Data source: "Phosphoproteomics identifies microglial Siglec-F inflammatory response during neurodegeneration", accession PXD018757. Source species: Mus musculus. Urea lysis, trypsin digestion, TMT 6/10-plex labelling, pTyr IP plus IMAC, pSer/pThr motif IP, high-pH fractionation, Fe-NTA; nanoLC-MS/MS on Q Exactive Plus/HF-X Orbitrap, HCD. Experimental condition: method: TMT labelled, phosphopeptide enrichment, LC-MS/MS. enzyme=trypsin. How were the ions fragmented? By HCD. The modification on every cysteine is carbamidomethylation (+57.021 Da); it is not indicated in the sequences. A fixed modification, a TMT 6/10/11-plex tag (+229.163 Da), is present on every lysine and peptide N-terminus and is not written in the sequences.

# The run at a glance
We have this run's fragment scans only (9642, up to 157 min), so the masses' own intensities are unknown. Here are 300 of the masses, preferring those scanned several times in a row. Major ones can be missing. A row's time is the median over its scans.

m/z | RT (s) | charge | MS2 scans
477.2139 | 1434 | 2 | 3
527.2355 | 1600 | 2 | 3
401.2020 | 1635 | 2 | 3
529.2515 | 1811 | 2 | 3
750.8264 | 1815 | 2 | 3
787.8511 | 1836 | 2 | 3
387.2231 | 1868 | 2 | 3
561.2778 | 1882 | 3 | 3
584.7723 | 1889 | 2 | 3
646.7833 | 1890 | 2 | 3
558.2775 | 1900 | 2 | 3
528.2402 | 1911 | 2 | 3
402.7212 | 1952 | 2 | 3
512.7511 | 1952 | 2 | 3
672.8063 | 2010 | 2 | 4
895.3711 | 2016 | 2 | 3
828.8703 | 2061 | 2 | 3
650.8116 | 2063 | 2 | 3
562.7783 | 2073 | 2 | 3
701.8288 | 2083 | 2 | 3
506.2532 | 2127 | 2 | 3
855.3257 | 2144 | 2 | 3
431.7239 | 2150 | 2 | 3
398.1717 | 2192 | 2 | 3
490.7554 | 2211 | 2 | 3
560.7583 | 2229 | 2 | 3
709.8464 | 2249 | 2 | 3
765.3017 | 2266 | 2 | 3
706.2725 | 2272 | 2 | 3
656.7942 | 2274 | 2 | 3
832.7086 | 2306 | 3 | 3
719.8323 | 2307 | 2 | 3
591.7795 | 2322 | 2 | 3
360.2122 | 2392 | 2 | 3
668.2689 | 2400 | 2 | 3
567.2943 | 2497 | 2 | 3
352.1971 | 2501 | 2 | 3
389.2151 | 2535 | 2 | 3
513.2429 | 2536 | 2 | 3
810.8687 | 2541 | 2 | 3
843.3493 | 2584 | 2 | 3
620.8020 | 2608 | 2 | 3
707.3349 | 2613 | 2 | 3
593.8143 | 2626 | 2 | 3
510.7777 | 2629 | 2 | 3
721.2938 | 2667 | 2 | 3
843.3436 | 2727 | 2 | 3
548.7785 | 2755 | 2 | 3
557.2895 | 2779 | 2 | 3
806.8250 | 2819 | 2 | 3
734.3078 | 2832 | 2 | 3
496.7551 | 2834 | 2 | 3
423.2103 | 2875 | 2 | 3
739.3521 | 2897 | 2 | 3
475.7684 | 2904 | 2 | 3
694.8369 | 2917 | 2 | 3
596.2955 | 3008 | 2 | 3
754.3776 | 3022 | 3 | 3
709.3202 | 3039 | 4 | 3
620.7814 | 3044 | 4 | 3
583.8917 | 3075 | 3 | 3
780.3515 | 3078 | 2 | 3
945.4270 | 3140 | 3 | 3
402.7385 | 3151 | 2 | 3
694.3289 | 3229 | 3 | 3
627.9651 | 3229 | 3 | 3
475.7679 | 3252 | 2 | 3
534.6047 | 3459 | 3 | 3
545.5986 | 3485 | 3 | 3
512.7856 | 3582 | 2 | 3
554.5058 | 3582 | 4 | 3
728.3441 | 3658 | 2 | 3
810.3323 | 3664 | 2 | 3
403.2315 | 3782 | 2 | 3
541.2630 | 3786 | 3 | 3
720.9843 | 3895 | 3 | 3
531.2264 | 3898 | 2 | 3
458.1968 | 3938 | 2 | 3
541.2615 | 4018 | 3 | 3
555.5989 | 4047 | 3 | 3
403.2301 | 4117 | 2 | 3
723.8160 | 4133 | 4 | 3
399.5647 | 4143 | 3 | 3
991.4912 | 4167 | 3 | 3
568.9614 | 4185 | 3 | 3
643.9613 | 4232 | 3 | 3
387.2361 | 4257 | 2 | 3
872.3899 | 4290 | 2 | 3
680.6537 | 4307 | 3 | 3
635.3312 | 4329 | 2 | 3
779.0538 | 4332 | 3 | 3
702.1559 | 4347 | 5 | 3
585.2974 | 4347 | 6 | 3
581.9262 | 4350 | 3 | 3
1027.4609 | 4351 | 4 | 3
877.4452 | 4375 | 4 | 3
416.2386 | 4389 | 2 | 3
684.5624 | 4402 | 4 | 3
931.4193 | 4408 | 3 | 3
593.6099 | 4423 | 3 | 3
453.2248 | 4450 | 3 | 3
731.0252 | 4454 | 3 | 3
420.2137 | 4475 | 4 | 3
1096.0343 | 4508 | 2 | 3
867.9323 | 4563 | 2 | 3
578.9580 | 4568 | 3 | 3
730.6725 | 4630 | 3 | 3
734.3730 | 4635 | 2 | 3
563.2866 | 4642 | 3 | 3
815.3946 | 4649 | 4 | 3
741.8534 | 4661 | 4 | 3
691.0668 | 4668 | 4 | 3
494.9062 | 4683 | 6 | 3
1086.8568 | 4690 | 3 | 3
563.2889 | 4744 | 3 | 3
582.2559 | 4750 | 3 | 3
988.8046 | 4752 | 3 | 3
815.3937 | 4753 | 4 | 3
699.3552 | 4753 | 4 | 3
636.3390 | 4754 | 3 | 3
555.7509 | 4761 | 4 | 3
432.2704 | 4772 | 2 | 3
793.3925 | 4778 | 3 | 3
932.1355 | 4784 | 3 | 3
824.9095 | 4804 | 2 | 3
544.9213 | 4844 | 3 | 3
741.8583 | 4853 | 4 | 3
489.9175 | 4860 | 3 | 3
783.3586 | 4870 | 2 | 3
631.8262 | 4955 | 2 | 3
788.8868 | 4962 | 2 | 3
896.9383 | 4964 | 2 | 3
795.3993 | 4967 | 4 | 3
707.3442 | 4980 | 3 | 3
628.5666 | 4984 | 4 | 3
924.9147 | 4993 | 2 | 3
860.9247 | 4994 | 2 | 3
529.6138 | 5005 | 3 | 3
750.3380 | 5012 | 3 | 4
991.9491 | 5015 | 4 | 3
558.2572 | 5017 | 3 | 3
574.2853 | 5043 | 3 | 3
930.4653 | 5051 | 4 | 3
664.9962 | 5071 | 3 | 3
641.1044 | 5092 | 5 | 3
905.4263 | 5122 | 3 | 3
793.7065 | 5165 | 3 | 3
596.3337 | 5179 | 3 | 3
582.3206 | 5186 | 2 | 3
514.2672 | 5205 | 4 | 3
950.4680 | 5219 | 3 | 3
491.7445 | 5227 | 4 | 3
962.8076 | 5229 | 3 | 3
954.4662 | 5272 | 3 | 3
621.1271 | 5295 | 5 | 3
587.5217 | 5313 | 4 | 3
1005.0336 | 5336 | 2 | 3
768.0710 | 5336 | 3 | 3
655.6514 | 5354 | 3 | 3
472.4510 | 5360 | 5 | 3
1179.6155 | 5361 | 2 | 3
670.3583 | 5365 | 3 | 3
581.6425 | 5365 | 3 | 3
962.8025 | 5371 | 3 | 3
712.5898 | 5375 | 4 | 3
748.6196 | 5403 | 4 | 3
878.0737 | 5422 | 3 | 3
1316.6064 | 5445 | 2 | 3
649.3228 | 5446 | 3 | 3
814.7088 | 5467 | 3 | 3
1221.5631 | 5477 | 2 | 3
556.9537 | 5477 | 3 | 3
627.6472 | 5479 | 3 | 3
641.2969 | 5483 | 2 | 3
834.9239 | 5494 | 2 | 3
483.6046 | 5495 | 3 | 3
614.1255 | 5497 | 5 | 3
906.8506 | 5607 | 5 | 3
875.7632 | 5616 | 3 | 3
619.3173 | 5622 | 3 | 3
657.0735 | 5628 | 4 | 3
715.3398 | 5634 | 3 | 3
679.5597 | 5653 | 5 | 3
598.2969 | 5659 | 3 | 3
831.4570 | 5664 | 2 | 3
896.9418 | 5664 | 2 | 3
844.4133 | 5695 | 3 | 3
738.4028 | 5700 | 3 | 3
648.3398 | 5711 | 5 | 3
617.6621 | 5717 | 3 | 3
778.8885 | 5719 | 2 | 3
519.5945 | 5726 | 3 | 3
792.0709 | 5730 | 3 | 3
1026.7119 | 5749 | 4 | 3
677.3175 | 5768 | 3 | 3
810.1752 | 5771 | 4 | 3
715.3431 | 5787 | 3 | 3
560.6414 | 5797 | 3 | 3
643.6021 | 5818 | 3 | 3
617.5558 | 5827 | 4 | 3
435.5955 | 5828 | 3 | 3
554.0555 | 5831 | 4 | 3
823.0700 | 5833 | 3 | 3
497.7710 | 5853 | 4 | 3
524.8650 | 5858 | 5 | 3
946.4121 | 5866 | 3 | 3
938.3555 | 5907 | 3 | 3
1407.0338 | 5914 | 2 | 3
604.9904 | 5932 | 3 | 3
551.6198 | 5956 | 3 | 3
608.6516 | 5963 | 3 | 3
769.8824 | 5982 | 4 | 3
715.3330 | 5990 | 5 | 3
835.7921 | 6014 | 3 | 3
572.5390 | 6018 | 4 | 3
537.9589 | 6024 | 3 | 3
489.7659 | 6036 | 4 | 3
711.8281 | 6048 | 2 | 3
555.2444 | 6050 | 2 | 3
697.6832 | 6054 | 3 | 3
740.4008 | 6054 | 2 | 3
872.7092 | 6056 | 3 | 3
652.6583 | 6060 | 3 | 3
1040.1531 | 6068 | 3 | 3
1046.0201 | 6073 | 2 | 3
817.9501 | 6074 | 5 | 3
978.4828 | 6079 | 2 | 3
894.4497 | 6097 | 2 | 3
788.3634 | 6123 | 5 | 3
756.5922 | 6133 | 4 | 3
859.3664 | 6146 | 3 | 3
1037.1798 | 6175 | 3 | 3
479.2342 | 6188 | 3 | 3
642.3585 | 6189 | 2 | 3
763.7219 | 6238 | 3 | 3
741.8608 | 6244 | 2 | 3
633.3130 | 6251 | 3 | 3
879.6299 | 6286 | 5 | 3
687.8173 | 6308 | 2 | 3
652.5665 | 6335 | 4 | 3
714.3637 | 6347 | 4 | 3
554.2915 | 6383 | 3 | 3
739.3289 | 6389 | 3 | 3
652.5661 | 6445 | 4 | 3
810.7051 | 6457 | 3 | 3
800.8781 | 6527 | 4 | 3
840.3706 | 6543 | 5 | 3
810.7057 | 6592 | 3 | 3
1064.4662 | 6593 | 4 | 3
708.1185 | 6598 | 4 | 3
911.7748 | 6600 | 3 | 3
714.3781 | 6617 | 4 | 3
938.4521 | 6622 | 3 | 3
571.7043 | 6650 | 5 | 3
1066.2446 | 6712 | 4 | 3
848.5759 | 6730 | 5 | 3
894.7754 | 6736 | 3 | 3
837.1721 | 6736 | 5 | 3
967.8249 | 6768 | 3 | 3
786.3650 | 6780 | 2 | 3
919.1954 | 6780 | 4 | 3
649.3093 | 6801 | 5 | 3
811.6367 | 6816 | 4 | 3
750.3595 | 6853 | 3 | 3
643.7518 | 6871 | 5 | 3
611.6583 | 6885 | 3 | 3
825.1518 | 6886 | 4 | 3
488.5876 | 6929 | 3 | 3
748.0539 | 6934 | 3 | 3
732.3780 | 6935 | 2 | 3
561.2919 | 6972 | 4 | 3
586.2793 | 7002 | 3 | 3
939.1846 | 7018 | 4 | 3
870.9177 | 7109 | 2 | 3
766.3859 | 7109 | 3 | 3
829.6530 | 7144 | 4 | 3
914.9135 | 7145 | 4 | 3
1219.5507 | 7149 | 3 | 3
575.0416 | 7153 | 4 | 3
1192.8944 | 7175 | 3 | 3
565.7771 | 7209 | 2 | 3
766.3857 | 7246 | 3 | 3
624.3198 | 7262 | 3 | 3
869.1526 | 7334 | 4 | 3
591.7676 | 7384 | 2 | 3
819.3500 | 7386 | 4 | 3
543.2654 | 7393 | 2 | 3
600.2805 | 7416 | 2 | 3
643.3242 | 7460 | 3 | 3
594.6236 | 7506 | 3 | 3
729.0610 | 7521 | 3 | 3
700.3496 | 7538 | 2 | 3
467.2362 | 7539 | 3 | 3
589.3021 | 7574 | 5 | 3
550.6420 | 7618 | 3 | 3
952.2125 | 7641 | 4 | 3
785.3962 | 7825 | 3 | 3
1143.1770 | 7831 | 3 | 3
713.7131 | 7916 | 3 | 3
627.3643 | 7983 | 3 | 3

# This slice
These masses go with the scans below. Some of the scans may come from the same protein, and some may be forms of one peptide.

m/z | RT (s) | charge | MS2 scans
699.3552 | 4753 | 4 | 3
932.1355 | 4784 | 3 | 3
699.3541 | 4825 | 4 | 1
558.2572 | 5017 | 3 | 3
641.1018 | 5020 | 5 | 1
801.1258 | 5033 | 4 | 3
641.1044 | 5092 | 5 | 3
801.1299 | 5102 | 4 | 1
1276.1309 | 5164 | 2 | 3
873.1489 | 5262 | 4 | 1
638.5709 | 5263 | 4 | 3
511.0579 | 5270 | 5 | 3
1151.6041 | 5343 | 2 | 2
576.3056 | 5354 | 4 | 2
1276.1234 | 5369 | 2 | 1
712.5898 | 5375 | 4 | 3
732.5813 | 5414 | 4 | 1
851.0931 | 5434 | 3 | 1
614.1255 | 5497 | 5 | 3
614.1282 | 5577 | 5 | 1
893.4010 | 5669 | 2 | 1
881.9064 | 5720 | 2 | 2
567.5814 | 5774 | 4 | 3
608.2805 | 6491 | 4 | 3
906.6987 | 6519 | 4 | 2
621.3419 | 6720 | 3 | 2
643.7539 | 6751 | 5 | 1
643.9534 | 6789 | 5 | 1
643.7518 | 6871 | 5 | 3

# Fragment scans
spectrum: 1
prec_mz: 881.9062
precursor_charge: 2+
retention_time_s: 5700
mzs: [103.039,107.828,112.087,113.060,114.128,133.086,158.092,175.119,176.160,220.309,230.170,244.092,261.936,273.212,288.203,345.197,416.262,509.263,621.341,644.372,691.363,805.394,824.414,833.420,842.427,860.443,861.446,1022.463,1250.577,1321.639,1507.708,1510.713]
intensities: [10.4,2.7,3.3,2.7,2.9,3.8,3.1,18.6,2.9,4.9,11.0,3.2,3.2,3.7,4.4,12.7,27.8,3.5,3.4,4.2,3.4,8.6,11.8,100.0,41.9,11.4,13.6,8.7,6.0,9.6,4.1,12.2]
Match: no reliable match

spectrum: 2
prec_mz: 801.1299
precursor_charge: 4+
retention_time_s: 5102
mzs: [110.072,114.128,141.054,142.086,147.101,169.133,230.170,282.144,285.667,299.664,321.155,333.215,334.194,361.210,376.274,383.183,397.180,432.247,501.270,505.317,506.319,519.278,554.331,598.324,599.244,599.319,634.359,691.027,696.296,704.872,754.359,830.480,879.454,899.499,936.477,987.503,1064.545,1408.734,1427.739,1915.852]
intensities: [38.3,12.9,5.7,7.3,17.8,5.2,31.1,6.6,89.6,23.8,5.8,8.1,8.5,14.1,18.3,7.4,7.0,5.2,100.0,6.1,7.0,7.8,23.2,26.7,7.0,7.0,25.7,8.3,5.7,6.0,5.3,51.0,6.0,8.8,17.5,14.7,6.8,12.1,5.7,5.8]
Match: MAS[+79.9663]PPPSGPPSAAHTPFHQS[+79.9663]PVEEK
Match confidence: 99%
Source protein: Microtubule-associated protein 1A (Map1a, Q9QYR6)
Matched peaks:
ion	m/z
y1	376.274
y2	505.317
y3	634.359
y5	830.480
b1	361.210
b2	432.247
b3	599.244
b4	696.296
y6-H3PO4	899.499
y10-H3PO4	1408.734
y10-H3PO4++	704.872
b3-H3PO4	501.270
b4-H3PO4	598.324
b7-H3PO4	879.454
b8-H3PO4	936.477
a1	333.215
internal PPS	282.144
immonium H	110.072
tag ion	230.170

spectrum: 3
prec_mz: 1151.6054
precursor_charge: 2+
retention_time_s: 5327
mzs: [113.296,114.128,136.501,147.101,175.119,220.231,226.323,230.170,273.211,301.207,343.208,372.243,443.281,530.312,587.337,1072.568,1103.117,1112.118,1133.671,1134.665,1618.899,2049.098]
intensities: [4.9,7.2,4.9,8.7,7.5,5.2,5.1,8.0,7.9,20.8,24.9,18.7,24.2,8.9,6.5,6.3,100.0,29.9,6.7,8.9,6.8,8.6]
Match: AAASGPASASAPAAEILLT[+79.9663]PAR
Match confidence: 75%
Competing matches: AAASGPAS[+79.9663]ASAPAAEILLTPAR, probability 5%; AAASGPASAS[+79.9663]APAAEILLTPAR, probability 5%
Source protein: Integral membrane protein 2C (Itm2c, Q91VK4)
Matched peaks, assuming the first:
ion	m/z
y1	175.119
y3	343.208
b1	301.207
b2	372.243
b3	443.281
b4	530.312
b5	587.337
y11-H3PO4	1133.671
a1	273.211
tag ion	230.170
y11-H3PO4 iso1	1134.665

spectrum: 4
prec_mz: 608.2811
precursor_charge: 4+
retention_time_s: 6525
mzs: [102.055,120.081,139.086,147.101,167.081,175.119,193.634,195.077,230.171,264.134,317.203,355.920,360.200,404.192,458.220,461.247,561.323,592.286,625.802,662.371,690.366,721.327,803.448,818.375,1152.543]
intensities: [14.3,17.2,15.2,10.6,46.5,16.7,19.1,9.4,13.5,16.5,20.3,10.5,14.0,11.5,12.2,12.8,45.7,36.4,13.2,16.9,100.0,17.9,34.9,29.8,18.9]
Match: SPFEIIS[+79.9663]PPAS[+79.9663]PPEMTGQR
Match confidence: 99%
Source protein: Microtubule-associated protein 1A (Map1a, Q9QYR6)
Matched peaks:
ion	m/z
y1	175.119
y3	360.200
y4	461.247
y5	592.286
y6	721.327
y7	818.375
y8++	458.220
b1	317.203
b3	561.323
b4	690.366
b5	803.448
y11-H3PO4	1152.543
a4	662.371
immonium E	102.055
immonium F	120.081
tag ion	230.171

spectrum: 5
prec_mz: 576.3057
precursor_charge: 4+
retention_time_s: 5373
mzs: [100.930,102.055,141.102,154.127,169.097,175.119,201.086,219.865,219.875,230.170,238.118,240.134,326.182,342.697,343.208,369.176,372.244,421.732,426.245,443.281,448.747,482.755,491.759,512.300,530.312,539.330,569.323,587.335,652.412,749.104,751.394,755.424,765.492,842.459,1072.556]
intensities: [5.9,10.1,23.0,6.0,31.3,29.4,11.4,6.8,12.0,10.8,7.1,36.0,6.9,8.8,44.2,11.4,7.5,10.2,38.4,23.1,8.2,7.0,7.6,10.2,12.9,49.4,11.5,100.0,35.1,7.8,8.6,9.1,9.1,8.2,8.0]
Match: AAASGPASASAPAAEILLT[+79.9663]PAR
Match confidence: 99%
Source protein: Integral membrane protein 2C (Itm2c, Q91VK4)
Matched peaks:
ion	m/z
y1	175.119
y3	343.208
b2	372.244
b3	443.281
b4	530.312
b5	587.335
b7	755.424
b8	842.459
y3-NH3	326.182
y4-H3PO4	426.245
y5-H3PO4	539.330
y6-H3PO4	652.412
y7-H3PO4	765.492
b4-H2O	512.300
b5-H2O	569.323
internal PA-CO	141.102
internal PA	169.097
internal AE	201.086
internal APA	240.134
internal PAAE	369.176
immonium E	102.055
tag ion	230.170

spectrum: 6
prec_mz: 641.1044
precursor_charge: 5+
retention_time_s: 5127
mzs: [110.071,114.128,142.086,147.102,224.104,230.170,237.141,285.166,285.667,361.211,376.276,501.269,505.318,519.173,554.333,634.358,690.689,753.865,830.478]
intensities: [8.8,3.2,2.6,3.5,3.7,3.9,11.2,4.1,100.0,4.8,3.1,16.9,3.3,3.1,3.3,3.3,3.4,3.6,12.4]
The same neutral mass as scan 2, at another charge and at about the same time. Recurring here: that scan's b1, y1, y2, y3 and y5.
Match: MAS[+79.9663]PPPSGPPSAAHTPFHQS[+79.9663]PVEEK
Match confidence: 75%
Competing matches: MAS[+79.9663]PPPSGPPSAAHT[+79.9663]PFHQSPVEEK, probability 5%
Source protein: Microtubule-associated protein 1A (Map1a, Q9QYR6), if the peptide is right
Matched peaks, assuming the first:
ion	m/z
y1	376.276
y2	505.318
y3	634.358
y5	830.478
y10++	753.865
b1	361.211
b3-H3PO4	501.269
immonium H	110.071
tag ion	230.170

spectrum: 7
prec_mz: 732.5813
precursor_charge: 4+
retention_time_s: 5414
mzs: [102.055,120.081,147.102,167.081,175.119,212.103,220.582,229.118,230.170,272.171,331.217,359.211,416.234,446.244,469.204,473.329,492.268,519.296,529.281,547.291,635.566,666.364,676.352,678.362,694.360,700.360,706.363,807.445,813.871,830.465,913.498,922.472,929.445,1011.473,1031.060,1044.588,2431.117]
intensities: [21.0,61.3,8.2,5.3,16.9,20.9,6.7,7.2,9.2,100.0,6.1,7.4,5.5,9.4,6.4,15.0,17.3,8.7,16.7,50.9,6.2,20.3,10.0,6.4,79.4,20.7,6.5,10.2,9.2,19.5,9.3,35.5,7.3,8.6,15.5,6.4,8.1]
Match: ESTFLDEGPNEQEIT[+79.9663]PLQHT[+79.9663]PR
Match confidence: 99%
Source protein: Microtubule-associated protein 1A (Map1a, Q9QYR6)
Matched peaks:
ion	m/z
y1	175.119
y2	272.171
b1	359.211
b2	446.244
b3	547.291
b4	694.360
b5	807.445
b6	922.472
y4-H3PO4	492.268
y7-H3PO4	830.465
y8-H3PO4	1011.473
b3-H2O	529.281
b4-H2O	676.352
a1	331.217
a3	519.296
a4	666.364
internal PN	212.103
internal LD	229.118
internal PNEQ	469.204
immonium E	102.055
immonium F	120.081
tag ion	230.170

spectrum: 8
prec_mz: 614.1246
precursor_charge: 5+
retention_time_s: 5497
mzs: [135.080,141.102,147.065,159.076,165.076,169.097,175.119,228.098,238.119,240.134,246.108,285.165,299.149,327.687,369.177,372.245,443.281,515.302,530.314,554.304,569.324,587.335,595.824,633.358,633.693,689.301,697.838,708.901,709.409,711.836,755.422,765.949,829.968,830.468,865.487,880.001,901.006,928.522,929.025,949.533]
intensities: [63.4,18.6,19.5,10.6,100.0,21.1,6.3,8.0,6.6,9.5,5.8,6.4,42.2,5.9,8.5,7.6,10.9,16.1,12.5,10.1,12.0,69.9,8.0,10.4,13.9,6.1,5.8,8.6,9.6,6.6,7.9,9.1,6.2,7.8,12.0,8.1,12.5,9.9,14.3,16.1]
Against scan 5, this peptide measures about 764.39 Da heavier. Recurring here: that scan's b2, b3, b4, b5, b7 and y1.
Match: AAASGPASASAPAAEILLT[+79.9663]PAREERPPR
Match confidence: 99%
Source protein: Integral membrane protein 2C (Itm2c, Q91VK4)
Matched peaks:
ion	m/z
y1	175.119
y5++	327.687
y9++	554.304
b2	372.245
b3	443.281
b4	530.314
b5	587.335
b7	755.422
y10-H3PO4++	595.824
y12-H3PO4++	708.901
y14-H3PO4++	829.968
y15-H3PO4++	865.487
y16-H3PO4++	901.006
y17-H3PO4++	949.533
b5-H2O	569.324
internal SAS-H2O	228.098
internal APA	240.134
internal SAS	246.108
internal PAAE	369.177
y12-H3PO4++ iso1	709.409
y14-H3PO4++ iso1	830.468

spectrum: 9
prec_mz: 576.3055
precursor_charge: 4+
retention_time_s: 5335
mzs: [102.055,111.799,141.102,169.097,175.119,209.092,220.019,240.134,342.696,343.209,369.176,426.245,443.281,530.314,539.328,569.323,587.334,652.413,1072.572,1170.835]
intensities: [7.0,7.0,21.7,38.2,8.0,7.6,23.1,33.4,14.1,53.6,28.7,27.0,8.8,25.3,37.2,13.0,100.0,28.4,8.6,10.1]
The same precursor as scan 5. Shared peaks include that scan's b3, b4, b5, y1 and y3.
Match: AAASGPASASAPAAEILLT[+79.9663]PAR
Match confidence: 90%
Source protein: Integral membrane protein 2C (Itm2c, Q91VK4)
Matched peaks:
ion	m/z
y1	175.119
y3	343.209
b3	443.281
b4	530.314
b5	587.334
y4-H3PO4	426.245
y5-H3PO4	539.328
y6-H3PO4	652.413
b5-H2O	569.323
internal PA-CO	141.102
internal PA	169.097
internal APA	240.134
internal PAAE	369.176
immonium E	102.055

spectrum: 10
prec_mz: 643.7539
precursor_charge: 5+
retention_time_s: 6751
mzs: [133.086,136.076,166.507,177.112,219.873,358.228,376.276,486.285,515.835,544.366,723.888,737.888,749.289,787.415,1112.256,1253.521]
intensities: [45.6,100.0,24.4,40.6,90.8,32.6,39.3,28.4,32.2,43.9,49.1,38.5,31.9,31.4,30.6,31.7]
Match: QQPYQM[+15.9949]RPSLYALS[+79.9663]PVKEPAK
Match confidence: 70%
Competing matches: QQPYQM[+15.9949]RPSLY[+79.9663]ALSPVKEPAK, probability 20%
Source protein: Synaptopodin (Synpo, Q8CC35)
Matched peaks, assuming the first:
ion	m/z
y1	376.276
y3	544.366
y5++	515.835
b1	358.228
b2	486.285
b10++	737.888
immonium Y	136.076

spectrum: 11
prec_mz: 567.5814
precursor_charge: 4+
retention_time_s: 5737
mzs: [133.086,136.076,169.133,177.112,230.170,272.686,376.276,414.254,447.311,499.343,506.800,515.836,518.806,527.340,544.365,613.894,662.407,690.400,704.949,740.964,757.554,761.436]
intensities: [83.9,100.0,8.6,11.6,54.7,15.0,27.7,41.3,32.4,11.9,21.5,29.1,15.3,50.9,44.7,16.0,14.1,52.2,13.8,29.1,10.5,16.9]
Match: PSLYALS[+79.9663]PVKEPAK
Match confidence: 99%
Source protein: Synaptopodin (Synpo, Q8CC35)
Matched peaks:
ion	m/z
y1	376.276
y2	447.311
y3	544.365
y3++	272.686
y5++	515.836
y7++	613.894
b2	414.254
b3	527.340
b4	690.400
b5	761.436
y9-H3PO4++	704.949
a3	499.343
a4	662.407
immonium Y	136.076
tag ion	230.170

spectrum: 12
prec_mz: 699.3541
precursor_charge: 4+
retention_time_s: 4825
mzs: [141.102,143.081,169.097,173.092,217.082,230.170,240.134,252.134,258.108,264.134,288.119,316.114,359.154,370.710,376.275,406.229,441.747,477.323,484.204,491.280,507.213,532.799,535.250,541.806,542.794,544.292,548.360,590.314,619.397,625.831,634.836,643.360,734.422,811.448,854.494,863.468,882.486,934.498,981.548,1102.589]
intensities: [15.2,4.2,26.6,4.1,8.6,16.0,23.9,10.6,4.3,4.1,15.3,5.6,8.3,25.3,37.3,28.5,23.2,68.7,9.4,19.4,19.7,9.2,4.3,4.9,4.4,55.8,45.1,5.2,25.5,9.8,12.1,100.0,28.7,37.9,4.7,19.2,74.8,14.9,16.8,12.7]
Match: QADVPAAVTDAAATT[+79.9663]PAAEDAATK
Match confidence: 50%
Competing matches: QADVPAAVT[+79.9663]DAAATTPAAEDAATK, probability 35%; QADVPAAVTDAAAT[+79.9663]TPAAEDAATK, probability 10%
Source protein: Neuromodulin (Gap43, P06837)
Matched peaks, assuming the first:
ion	m/z
y1	376.275
y2	477.323
y3	548.360
y4	619.397
y5	734.422
y6	863.468
y7	934.498
y9	1102.589
b3	544.292
b4	643.360
b6	811.448
b7	882.486
b8	981.548
y9-H2O++	542.794
a7	854.494
internal PA-CO	141.102
internal AA	143.081
internal PA	169.097
internal AT	173.092
internal TD	217.082
internal PAA	240.134
internal DAA	258.108
internal TDA	288.119
internal AED	316.114
internal TDAA	359.154
internal PAAED	484.204
tag ion	230.170

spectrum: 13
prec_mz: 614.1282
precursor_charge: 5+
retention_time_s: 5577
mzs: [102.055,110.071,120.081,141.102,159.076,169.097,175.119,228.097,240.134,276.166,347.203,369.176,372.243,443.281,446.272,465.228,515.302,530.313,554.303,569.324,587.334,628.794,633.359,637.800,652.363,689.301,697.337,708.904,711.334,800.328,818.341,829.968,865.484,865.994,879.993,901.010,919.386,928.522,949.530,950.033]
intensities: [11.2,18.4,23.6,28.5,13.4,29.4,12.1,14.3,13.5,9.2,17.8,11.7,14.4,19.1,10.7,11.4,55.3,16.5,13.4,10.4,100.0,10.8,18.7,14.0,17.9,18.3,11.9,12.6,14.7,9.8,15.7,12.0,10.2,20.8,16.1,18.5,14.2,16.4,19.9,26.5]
The same precursor as scan 8. Shared peaks include scan 8's b2, b3, b4, b5, y1 and y9++.
Match: AAASGPASASAPAAEILLT[+79.9663]PAREERPPR
Match confidence: 90%
Source protein: Integral membrane protein 2C (Itm2c, Q91VK4)
Matched peaks:
ion	m/z
y1	175.119
y9++	554.303
b2	372.243
b3	443.281
b4	530.313
b5	587.334
y11-H3PO4++	652.363
y12-H3PO4++	708.904
y14-H3PO4++	829.968
y15-H3PO4++	865.484
y16-H3PO4++	901.010
y17-H3PO4++	949.530
b5-H2O	569.324
internal APA	240.134
internal PAAE	369.176
immonium E	102.055
y17-H3PO4++ iso1	950.033

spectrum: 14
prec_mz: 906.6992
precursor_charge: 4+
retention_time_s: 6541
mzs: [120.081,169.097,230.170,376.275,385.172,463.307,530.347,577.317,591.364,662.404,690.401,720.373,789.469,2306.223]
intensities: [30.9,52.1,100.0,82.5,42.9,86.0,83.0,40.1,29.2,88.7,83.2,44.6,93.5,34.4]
Match: EAFLVLS[+79.9663]DEEDLSCGKDESEAVAQSK
Match confidence: 45%
Competing matches: EAFLVLSDEEDLSCGKDES[+79.9663]EAVAQSK, probability 25%; EAFLVLSDEEDLS[+79.9663]CGKDESEAVAQSK, probability 20%
Source protein: Activating transcription factor 7-interacting protein 1 (Atf7ip, Q7TT18)
Matched peaks, assuming the first:
ion	m/z
y1	376.275
y2	463.307
y3	591.364
y4	662.404
b3	577.317
b4	690.401
b5	789.469
immonium F	120.081
tag ion	230.170

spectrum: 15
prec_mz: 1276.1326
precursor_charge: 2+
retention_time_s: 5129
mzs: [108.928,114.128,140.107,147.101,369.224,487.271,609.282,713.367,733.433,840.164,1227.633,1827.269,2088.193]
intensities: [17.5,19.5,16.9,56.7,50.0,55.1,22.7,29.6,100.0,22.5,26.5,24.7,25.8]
Match: QEPEPGPNVEPSFT[+79.9663]PPAVPPR
Match confidence: 40%
Competing matches: QEPEPGPNVEPS[+79.9663]FTPPAVPPR, probability 15%
Source protein: Microtubule-associated protein 1A (Map1a, Q9QYR6), if the peptide is right
Matched peaks, assuming the first:
ion	m/z
y3	369.224
y7	733.433
b2	487.271
b4	713.367

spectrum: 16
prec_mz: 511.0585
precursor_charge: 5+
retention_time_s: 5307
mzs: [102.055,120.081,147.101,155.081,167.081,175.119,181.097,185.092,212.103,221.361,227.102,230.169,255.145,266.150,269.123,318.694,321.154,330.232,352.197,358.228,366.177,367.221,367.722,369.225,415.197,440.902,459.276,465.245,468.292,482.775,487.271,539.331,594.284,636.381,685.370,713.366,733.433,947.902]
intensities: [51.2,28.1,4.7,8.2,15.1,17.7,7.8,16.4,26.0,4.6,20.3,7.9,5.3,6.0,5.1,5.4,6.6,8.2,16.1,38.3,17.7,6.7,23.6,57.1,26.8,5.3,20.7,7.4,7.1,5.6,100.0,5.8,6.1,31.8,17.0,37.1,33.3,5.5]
Match: QEPEPGPNVEPSFT[+79.9663]PPAVPPR
Match confidence: 65%
Competing matches: QEPEPGPNVEPS[+79.9663]FTPPAVPPR, probability 25%
Source protein: Microtubule-associated protein 1A (Map1a, Q9QYR6)
Matched peaks, assuming the first:
ion	m/z
y1	175.119
y3	369.225
y4	468.292
y5	539.331
y6	636.381
y6++	318.694
y7	733.433
y7++	367.221
b1	358.228
b2	487.271
b4	713.366
y2-NH3	255.145
y3-NH3	352.197
a1	330.232
a2	459.276
a4	685.370
internal PG	155.081
internal PS-H2O	167.081
internal PS	185.092
internal PN	212.103
internal EP	227.102
internal PPA	266.150
internal GPN	269.123
internal PGPN	366.177
internal PGPNV	465.245
internal PGPNVE	594.284
immonium E	102.055
immonium F	120.081
tag ion	230.169

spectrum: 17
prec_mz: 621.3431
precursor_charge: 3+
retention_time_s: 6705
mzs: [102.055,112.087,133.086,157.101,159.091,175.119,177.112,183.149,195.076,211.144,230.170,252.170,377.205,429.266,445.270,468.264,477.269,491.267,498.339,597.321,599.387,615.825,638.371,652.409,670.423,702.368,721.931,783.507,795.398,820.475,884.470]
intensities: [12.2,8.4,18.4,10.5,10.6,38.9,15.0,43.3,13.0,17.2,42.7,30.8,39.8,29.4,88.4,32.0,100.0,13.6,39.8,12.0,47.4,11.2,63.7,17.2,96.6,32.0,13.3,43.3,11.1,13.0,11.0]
Match: M[+15.9949]PLDLS[+79.9663]PLATPIIR
Match confidence: 99%
Source protein: Cyclic AMP-dependent transcription factor ATF-2 (Atf2, P16951)
Matched peaks:
ion	m/z
y1	175.119
y4	498.339
y5	599.387
y6	670.423
y7	783.507
b1	377.205
b4	702.368
y6-H2O	652.409
b4-CH4SO	638.371
b6-H3PO4	884.470
immonium R-NH3	112.087
tag ion	230.170

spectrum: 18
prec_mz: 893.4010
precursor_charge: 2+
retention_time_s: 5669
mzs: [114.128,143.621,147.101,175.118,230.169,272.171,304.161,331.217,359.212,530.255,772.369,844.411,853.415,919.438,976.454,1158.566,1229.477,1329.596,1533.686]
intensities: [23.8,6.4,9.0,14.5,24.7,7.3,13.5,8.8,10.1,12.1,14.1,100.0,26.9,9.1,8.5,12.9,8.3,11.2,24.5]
Match: ESYYFGLS[+79.9663]PEER
Match confidence: 99%
Source protein: OTU domain-containing protein 4 (Otud4, B2RRE7)
Matched peaks:
ion	m/z
y1	175.118
y2	304.161
y4	530.255
b1	359.212
b4	772.369
b5	919.438
b6	976.454
y11-H3PO4	1329.596
b8-H3PO4	1158.566
a1	331.217
precursor-H3PO4++	844.411
tag ion	230.169

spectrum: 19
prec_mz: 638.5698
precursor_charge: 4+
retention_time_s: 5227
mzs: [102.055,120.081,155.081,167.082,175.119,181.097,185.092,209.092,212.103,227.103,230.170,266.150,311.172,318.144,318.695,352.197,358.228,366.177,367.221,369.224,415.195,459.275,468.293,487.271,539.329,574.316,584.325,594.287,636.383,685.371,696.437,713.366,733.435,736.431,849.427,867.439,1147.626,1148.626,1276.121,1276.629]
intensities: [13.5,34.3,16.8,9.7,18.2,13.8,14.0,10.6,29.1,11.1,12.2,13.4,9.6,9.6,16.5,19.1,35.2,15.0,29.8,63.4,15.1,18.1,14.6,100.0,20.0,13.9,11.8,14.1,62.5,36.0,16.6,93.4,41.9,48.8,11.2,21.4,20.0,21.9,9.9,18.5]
Match: QEPEPGPNVEPSFT[+79.9663]PPAVPPR
Match confidence: 65%
Competing matches: QEPEPGPNVEPS[+79.9663]FTPPAVPPR, probability 30%
Source protein: Microtubule-associated protein 1A (Map1a, Q9QYR6)
Matched peaks, assuming the first:
ion	m/z
y1	175.119
y3	369.224
y4	468.293
y5	539.329
y6	636.383
y6++	318.695
y7	733.435
y7++	367.221
b1	358.228
b2	487.271
b3	584.325
b4	713.366
b6	867.439
y3-NH3	352.197
y11-H3PO4	1147.626
y11-H3PO4++	574.316
b6-H2O	849.427
a2	459.275
a4	685.371
precursor++	1276.121
internal PG	155.081
internal PS-H2O	167.082
internal PS	185.092
internal EP-H2O	209.092
internal PN	212.103
internal EP	227.103
internal PPA	266.150
internal PNV	311.172
internal PGPN	366.177
internal PGPNVE	594.287
immonium E	102.055
immonium F	120.081
tag ion	230.170
y11-H3PO4 iso1	1148.626
precursor++ iso1	1276.629

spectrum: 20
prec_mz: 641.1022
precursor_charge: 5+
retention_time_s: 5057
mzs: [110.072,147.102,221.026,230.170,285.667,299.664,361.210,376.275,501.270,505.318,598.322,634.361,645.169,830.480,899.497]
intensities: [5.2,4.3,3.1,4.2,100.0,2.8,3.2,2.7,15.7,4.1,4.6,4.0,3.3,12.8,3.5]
Same neutral mass as scan 2, in a different charge state. Recurring here: scan 2's b1, y1, y2, y3 and y5.
Match: MAS[+79.9663]PPPSGPPSAAHTPFHQS[+79.9663]PVEEK
Match confidence: 70%
Competing matches: MAS[+79.9663]PPPSGPPSAAHT[+79.9663]PFHQSPVEEK, probability 10%
Source protein: Microtubule-associated protein 1A (Map1a, Q9QYR6), if the peptide is right
Matched peaks, assuming the first:
ion	m/z
y1	376.275
y2	505.318
y3	634.361
y5	830.480
b1	361.210
y6-H3PO4	899.497
b3-H3PO4	501.270
b4-H3PO4	598.322
immonium H	110.072
tag ion	230.170

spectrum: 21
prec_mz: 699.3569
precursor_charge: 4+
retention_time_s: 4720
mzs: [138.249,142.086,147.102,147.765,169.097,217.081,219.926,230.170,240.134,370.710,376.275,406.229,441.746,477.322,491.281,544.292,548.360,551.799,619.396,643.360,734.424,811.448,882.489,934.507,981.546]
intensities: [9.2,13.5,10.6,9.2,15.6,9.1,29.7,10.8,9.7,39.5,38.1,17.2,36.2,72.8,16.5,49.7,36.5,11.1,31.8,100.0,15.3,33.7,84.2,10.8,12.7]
Match: QADVPAAVTDAAATT[+79.9663]PAAEDAATK
Match confidence: 70%
Competing matches: QADVPAAVTDAAAT[+79.9663]TPAAEDAATK, probability 15%; QADVPAAVT[+79.9663]DAAATTPAAEDAATK, probability 10%
Source protein: Neuromodulin (Gap43, P06837)
Matched peaks, assuming the first:
ion	m/z
y1	376.275
y2	477.322
y3	548.360
y4	619.396
y5	734.424
y7	934.507
y9++	551.799
b3	544.292
b4	643.360
b6	811.448
b7	882.489
b8	981.546
internal PA	169.097
internal TD	217.081
internal PAA	240.134
tag ion	230.170

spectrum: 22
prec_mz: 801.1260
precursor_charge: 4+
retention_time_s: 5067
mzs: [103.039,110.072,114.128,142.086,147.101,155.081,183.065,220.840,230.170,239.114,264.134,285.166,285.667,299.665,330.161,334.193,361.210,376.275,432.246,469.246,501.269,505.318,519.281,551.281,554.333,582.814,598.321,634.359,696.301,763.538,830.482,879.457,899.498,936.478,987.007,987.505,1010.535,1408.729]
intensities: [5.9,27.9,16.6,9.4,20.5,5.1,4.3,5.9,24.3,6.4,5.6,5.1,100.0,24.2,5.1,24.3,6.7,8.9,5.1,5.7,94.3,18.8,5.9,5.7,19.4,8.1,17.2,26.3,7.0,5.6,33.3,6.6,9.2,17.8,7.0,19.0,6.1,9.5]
Same precursor as scan 2. Shared peaks include scan 2's b1, b2, b4, y1, y2, y3 and y5.
Match: MAS[+79.9663]PPPSGPPSAAHTPFHQS[+79.9663]PVEEK
Match confidence: 95%
Source protein: Microtubule-associated protein 1A (Map1a, Q9QYR6)
Matched peaks:
ion	m/z
y1	376.275
y2	505.318
y3	634.359
y5	830.482
b1	361.210
b2	432.246
b4	696.301
y6-H3PO4	899.498
y8-H3PO4++	582.814
y10-H3PO4	1408.729
y16-H3PO4++	987.007
b3-H3PO4	501.269
b4-H3PO4	598.321
b7-H3PO4	879.457
b8-H3PO4	936.478
internal GP	155.081
internal HT	239.114
immonium H	110.072
tag ion	230.170

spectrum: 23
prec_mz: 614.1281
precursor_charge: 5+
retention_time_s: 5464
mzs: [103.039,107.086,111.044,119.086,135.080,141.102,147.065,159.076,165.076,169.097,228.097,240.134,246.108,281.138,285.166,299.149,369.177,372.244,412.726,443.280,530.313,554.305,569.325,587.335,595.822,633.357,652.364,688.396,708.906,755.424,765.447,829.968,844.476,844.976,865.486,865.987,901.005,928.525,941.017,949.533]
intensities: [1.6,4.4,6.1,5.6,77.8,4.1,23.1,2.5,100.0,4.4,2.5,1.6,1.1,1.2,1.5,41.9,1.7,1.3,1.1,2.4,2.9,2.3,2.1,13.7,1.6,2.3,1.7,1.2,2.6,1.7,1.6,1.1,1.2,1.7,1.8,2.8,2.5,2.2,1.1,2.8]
Same precursor as scan 13, but 2 min earlier. The peaks in common include that scan's b2, b3, b4, b5 and y9++.
Match: AAASGPASASAPAAEILLT[+79.9663]PAREERPPR
Match confidence: 90%
Source protein: Integral membrane protein 2C (Itm2c, Q91VK4)
Matched peaks:
ion	m/z
y9++	554.305
b2	372.244
b3	443.280
b4	530.313
b5	587.335
b7	755.424
y10-H3PO4++	595.822
y11-H3PO4++	652.364
y12-H3PO4++	708.906
y13-H3PO4++	765.447
y14-H3PO4++	829.968
y15-H3PO4++	865.486
y16-H3PO4++	901.005
y17-H3PO4++	949.533
b5-H2O	569.325
y15-H3PO4++ iso1	865.987

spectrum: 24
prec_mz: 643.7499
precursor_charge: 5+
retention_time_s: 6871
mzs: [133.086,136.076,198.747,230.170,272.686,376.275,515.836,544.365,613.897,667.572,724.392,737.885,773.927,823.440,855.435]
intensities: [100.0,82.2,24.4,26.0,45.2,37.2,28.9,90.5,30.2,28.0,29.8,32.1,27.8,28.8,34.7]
Compared with scan 11, this peptide measures about 947.42 Da heavier. The peaks in common include that scan's y1, y3, y3++, y5++ and y7++.
Match: QQPYQM[+15.9949]RPSLYALS[+79.9663]PVKEPAK
Match confidence: 50%
Competing matches: QQPYQM[+15.9949]RPSLY[+79.9663]ALSPVKEPAK, probability 30%; QQPY[+79.9663]QM[+15.9949]RPSLYALSPVKEPAK, probability 5%
Source protein: Synaptopodin (Synpo, Q8CC35)
Matched peaks, assuming the first:
ion	m/z
y1	376.275
y3	544.365
y3++	272.686
y5++	515.836
y7++	613.897
b10++	737.885
immonium Y	136.076
tag ion	230.170

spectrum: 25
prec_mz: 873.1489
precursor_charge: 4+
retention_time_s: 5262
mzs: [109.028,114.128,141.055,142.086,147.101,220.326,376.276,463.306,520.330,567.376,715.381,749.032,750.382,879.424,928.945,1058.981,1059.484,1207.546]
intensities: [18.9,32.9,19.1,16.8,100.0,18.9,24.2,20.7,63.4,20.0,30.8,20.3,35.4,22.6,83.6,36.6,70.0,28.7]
Match: SATPEPVTDNRDVEDMELS[+79.9663]DVEDDGSK picked at isotope +1
Match confidence: 25%
Competing matches: SATPEPVT[+79.9663]DNRDVEDMELSDVEDDGSK picked at isotope +1, probability 25%
Source protein: Regulation of nuclear pre-mRNA domain-containing protein 2 (Rprd2, Q6NXI6), if the peptide is right
Matched peaks, assuming the first:
ion	m/z
y1	376.276
y2	463.306
y3	520.330
y5	750.382
y6	879.424
b5	715.381

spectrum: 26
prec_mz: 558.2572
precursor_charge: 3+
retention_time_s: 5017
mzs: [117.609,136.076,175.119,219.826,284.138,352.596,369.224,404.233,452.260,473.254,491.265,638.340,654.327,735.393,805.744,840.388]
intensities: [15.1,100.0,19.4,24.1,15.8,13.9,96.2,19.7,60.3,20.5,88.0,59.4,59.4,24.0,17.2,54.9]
Match: SSSYADPWT[+79.9663]PPR
Match confidence: 99%
Source protein: Actin-binding LIM protein 3 (Ablim3, Q69ZX8)
Matched peaks:
ion	m/z
y1	175.119
y3	369.224
b2	404.233
b3	491.265
b4	654.327
b6	840.388
y4-H3PO4	452.260
y5-H3PO4	638.340
y6-H3PO4	735.393
b3-H2O	473.254
internal PW	284.138
immonium Y	136.076

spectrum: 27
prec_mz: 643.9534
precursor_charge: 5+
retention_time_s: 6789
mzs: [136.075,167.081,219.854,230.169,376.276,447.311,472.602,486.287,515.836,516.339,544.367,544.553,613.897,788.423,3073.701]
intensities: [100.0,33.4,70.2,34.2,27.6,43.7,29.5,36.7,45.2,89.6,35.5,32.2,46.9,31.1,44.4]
Match: QQPYQM[+15.9949]RPSLYALS[+79.9663]PVKEPAK picked at isotope +1
Match confidence: 50%
Competing matches: QQPY[+79.9663]QM[+15.9949]RPSLYALSPVKEPAK picked at isotope +1, probability 15%; QQPYQM[+15.9949]RPSLY[+79.9663]ALSPVKEPAK picked at isotope +1, probability 15%; QQPYQM[+15.9949]RPS[+79.9663]LYALSPVKEPAK picked at isotope +1, probability 10%
Source protein: Synaptopodin (Synpo, Q8CC35)
Matched peaks, assuming the first:
ion	m/z
y1	376.276
y2	447.311
y3	544.367
y5++	515.836
y7++	613.897
b2	486.287
immonium Y	136.075
tag ion	230.169
y5++ iso1	516.339

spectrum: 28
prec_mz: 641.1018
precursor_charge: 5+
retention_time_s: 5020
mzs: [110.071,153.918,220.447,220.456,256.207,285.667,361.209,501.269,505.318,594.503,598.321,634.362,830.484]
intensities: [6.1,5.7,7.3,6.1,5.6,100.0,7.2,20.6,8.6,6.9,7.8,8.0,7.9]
Same neutral mass as scan 22, at another charge. Recurring here: scan 22's b1, y2, y3 and y5.
Match: MAS[+79.9663]PPPSGPPSAAHTPFHQS[+79.9663]PVEEK
Match confidence: 50%
Competing matches: MAS[+79.9663]PPPSGPPSAAHT[+79.9663]PFHQSPVEEK, probability 20%; MAS[+79.9663]PPPSGPPS[+79.9663]AAHTPFHQSPVEEK, probability 5%; MAS[+79.9663]PPPS[+79.9663]GPPSAAHTPFHQSPVEEK, probability 5%
Source protein: Microtubule-associated protein 1A (Map1a, Q9QYR6)
Matched peaks, assuming the first:
ion	m/z
y2	505.318
y3	634.362
y5	830.484
b1	361.209
b3-H3PO4	501.269
b4-H3PO4	598.321
immonium H	110.071

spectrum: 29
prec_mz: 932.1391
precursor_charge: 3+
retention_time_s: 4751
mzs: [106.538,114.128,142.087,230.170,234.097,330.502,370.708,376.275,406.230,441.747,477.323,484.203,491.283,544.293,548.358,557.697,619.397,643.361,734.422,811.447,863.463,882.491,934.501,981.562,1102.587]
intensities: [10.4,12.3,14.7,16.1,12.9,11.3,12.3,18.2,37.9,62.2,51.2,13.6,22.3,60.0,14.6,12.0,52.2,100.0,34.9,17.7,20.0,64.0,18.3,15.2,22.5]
Match: QADVPAAVTDAAATT[+79.9663]PAAEDAATK
Match confidence: 60%
Competing matches: QADVPAAVT[+79.9663]DAAATTPAAEDAATK, probability 25%; QADVPAAVTDAAAT[+79.9663]TPAAEDAATK, probability 15%
Source protein: Neuromodulin (Gap43, P06837)
Matched peaks, assuming the first:
ion	m/z
y1	376.275
y2	477.323
y3	548.358
y4	619.397
y5	734.422
y6	863.463
y7	934.501
y9	1102.587
b3	544.293
b4	643.361
b6	811.447
b7	882.491
b8	981.562
internal PAAED	484.203
tag ion	230.170

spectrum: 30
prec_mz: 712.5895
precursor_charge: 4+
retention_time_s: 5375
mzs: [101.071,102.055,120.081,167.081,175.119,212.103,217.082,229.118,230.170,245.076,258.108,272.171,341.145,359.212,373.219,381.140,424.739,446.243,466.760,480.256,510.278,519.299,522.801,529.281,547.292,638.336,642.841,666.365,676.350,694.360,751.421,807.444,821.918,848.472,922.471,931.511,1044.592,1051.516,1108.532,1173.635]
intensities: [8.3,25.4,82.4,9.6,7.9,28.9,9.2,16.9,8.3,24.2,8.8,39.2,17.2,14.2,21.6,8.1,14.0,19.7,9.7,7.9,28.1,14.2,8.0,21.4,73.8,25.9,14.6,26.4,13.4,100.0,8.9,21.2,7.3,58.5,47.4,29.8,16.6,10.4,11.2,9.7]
Against scan 7, this peptide measures about 79.97 Da lighter. Recurring here: that scan's b1, b2, b3, b4, b5, b6, y1 and y2.
Match: ESTFLDEGPNEQEIT[+79.9663]PLQHTPR
Match confidence: 99%
Source protein: Microtubule-associated protein 1A (Map1a, Q9QYR6)
Matched peaks:
ion	m/z
y1	175.119
y2	272.171
y3	373.219
y4	510.278
y5	638.336
y6	751.421
y7	848.472
y7++	424.739
b1	359.212
b2	446.243
b3	547.292
b4	694.360
b5	807.444
b6	922.471
b7	1051.516
b8	1108.532
y8-H3PO4	931.511
y9-H3PO4	1044.592
y9-H3PO4++	522.801
y10-H3PO4	1173.635
b3-H2O	529.281
b4-H2O	676.350
a3	519.299
a4	666.365
internal PN	212.103
internal DE-CO	217.082
internal LD	229.118
internal DE	245.076
internal EQ	258.108
internal PNE	341.145
internal LQHT	480.256
immonium Q	101.071
immonium E	102.055
immonium F	120.081
tag ion	230.170

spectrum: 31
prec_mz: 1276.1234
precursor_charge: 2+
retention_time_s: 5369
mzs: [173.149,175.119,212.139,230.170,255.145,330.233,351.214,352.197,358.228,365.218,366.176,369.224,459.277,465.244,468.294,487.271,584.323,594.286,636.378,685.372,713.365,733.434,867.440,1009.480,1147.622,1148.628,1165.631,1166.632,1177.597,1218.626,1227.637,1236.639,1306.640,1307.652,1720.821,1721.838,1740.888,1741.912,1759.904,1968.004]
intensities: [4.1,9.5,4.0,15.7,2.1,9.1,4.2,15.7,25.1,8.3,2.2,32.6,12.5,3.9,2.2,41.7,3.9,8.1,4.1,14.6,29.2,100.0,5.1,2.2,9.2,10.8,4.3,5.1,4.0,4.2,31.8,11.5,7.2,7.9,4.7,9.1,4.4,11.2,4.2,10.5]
Match: QEPEPGPNVEPSFT[+79.9663]PPAVPPR
Match confidence: 75%
Competing matches: QEPEPGPNVEPS[+79.9663]FTPPAVPPR, probability 20%
Source protein: Microtubule-associated protein 1A (Map1a, Q9QYR6)
Matched peaks, assuming the first:
ion	m/z
y1	175.119
y3	369.224
y4	468.294
y6	636.378
y7	733.434
b1	358.228
b2	487.271
b3	584.323
b4	713.365
b6	867.440
b9	1177.597
b10	1306.640
y2-NH3	255.145
y3-H2O	351.214
y3-NH3	352.197
y11-H3PO4	1147.622
b14-H3PO4	1720.821
a1	330.233
a2	459.277
a4	685.372
internal PPAV	365.218
internal PGPN	366.176
internal PGPNV	465.244
internal PGPNVE	594.286
tag ion	230.170
y11-H3PO4 iso1	1148.628
b10 iso1	1307.652
b14-H3PO4 iso1	1721.838

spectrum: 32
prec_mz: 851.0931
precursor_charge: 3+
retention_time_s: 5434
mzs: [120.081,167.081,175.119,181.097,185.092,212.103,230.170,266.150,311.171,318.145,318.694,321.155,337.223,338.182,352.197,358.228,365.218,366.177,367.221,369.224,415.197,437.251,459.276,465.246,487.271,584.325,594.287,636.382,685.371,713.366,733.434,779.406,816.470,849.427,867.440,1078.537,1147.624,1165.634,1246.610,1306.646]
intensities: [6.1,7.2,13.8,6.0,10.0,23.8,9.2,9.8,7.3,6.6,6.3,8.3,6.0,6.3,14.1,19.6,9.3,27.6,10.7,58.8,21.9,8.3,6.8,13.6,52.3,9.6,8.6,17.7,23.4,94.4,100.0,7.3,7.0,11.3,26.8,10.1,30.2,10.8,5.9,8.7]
Match: QEPEPGPNVEPSFT[+79.9663]PPAVPPR
Match confidence: 85%
Source protein: Microtubule-associated protein 1A (Map1a, Q9QYR6)
Matched peaks:
ion	m/z
y1	175.119
y3	369.224
y6	636.382
y6++	318.694
y7	733.434
y7++	367.221
b1	358.228
b2	487.271
b3	584.325
b4	713.366
b6	867.440
b8	1078.537
b10	1306.646
y3-NH3	352.197
y8-H3PO4	816.470
y11-H3PO4	1147.624
b6-H2O	849.427
a2	459.276
a4	685.371
internal PS-H2O	167.081
internal PS	185.092
internal PN	212.103
internal PPA	266.150
internal PNV	311.171
internal PPAV	365.218
internal PGPN	366.177
internal PGPNV	465.246
internal PGPNVE	594.287
immonium F	120.081
tag ion	230.170

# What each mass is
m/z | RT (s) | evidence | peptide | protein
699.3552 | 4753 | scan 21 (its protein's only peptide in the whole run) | QADVPAAVTDAAATT[+79.9663]PAAEDAATK (site uncertain) | Gap43 (rests on one peptide)
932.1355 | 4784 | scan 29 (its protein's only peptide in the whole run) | QADVPAAVTDAAATT[+79.9663]PAAEDAATK (site uncertain) | Gap43 (rests on one peptide)
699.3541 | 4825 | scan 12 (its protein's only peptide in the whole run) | QADVPAAVTDAAATT[+79.9663]PAAEDAATK (site uncertain) | Gap43 (rests on one peptide)
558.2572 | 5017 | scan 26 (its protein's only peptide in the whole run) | SSSYADPWT[+79.9663]PPR | Ablim3 (rests on one peptide)
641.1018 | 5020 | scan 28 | MAS[+79.9663]PPPSGPPSAAHTPFHQS[+79.9663]PVEEK (site uncertain) | Map1a
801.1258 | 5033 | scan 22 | MAS[+79.9663]PPPSGPPSAAHTPFHQS[+79.9663]PVEEK | Map1a
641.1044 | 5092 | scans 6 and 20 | MAS[+79.9663]PPPSGPPSAAHTPFHQS[+79.9663]PVEEK (uncertain) | Map1a, if the peptide is right
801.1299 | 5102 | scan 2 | MAS[+79.9663]PPPSGPPSAAHTPFHQS[+79.9663]PVEEK | Map1a
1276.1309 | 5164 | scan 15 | QEPEPGPNVEPSFT[+79.9663]PPAVPPR (only a guess) | Map1a, if the peptide is right
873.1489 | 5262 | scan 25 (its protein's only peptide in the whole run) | SATPEPVTDNRDVEDMELS[+79.9663]DVEDDGSK picked at isotope +1 (only a guess) | Rprd2, if the peptide is right (rests on one peptide)
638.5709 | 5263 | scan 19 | QEPEPGPNVEPSFT[+79.9663]PPAVPPR (site uncertain) | Map1a
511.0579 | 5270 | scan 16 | QEPEPGPNVEPSFT[+79.9663]PPAVPPR (site uncertain) | Map1a
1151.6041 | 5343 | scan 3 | AAASGPASASAPAAEILLT[+79.9663]PAR (site uncertain) | Itm2c
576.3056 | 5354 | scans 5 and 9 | AAASGPASASAPAAEILLT[+79.9663]PAR | Itm2c
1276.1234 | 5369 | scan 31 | QEPEPGPNVEPSFT[+79.9663]PPAVPPR (site uncertain) | Map1a
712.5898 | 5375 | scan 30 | ESTFLDEGPNEQEIT[+79.9663]PLQHTPR | Map1a
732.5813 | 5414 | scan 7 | ESTFLDEGPNEQEIT[+79.9663]PLQHT[+79.9663]PR | Map1a
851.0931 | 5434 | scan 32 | QEPEPGPNVEPSFT[+79.9663]PPAVPPR | Map1a
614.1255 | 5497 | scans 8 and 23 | AAASGPASASAPAAEILLT[+79.9663]PAREERPPR | Itm2c
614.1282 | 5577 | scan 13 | AAASGPASASAPAAEILLT[+79.9663]PAREERPPR | Itm2c
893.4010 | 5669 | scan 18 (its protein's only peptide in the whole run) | ESYYFGLS[+79.9663]PEER | Otud4 (rests on one peptide)
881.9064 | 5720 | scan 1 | unknown | -
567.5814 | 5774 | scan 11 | PSLYALS[+79.9663]PVKEPAK | Synpo
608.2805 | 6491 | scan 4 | SPFEIIS[+79.9663]PPAS[+79.9663]PPEMTGQR | Map1a
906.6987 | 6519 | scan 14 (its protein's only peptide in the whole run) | EAFLVLS[+79.9663]DEEDLSCGKDESEAVAQSK (site uncertain) | Atf7ip (rests on one peptide)
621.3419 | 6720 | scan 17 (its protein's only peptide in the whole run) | M[+15.9949]PLDLS[+79.9663]PLATPIIR | Atf2 (rests on one peptide)
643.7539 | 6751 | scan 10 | QQPYQM[+15.9949]RPSLYALS[+79.9663]PVKEPAK (site uncertain) | Synpo
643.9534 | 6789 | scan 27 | QQPYQM[+15.9949]RPSLYALS[+79.9663]PVKEPAK picked at isotope +1 (site uncertain) | Synpo
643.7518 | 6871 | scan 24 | QQPYQM[+15.9949]RPSLYALS[+79.9663]PVKEPAK (site uncertain) | Synpo

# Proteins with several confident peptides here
- Scans 2, 4, 7, 16, 19, 22, 28, 30, 31 and 32: 4 peptides of Microtubule-associated protein 1A (Map1a, Q9QYR6). These scans cover residues 989-1013, 1698-1719, 1762-1780 and 2018-2038 of its 2776 residues. Scans 6, 15 and 20 may belong here too.
- Scans 3, 5, 8, 9, 13 and 23: 2 peptides of Integral membrane protein 2C (Itm2c, Q91VK4). These scans cover residues 21-48 of its 269 residues.
- Scans 10, 11, 24 and 27: 2 peptides of Synaptopodin (Synpo, Q8CC35). These scans cover residues 792-812 of its 929 residues.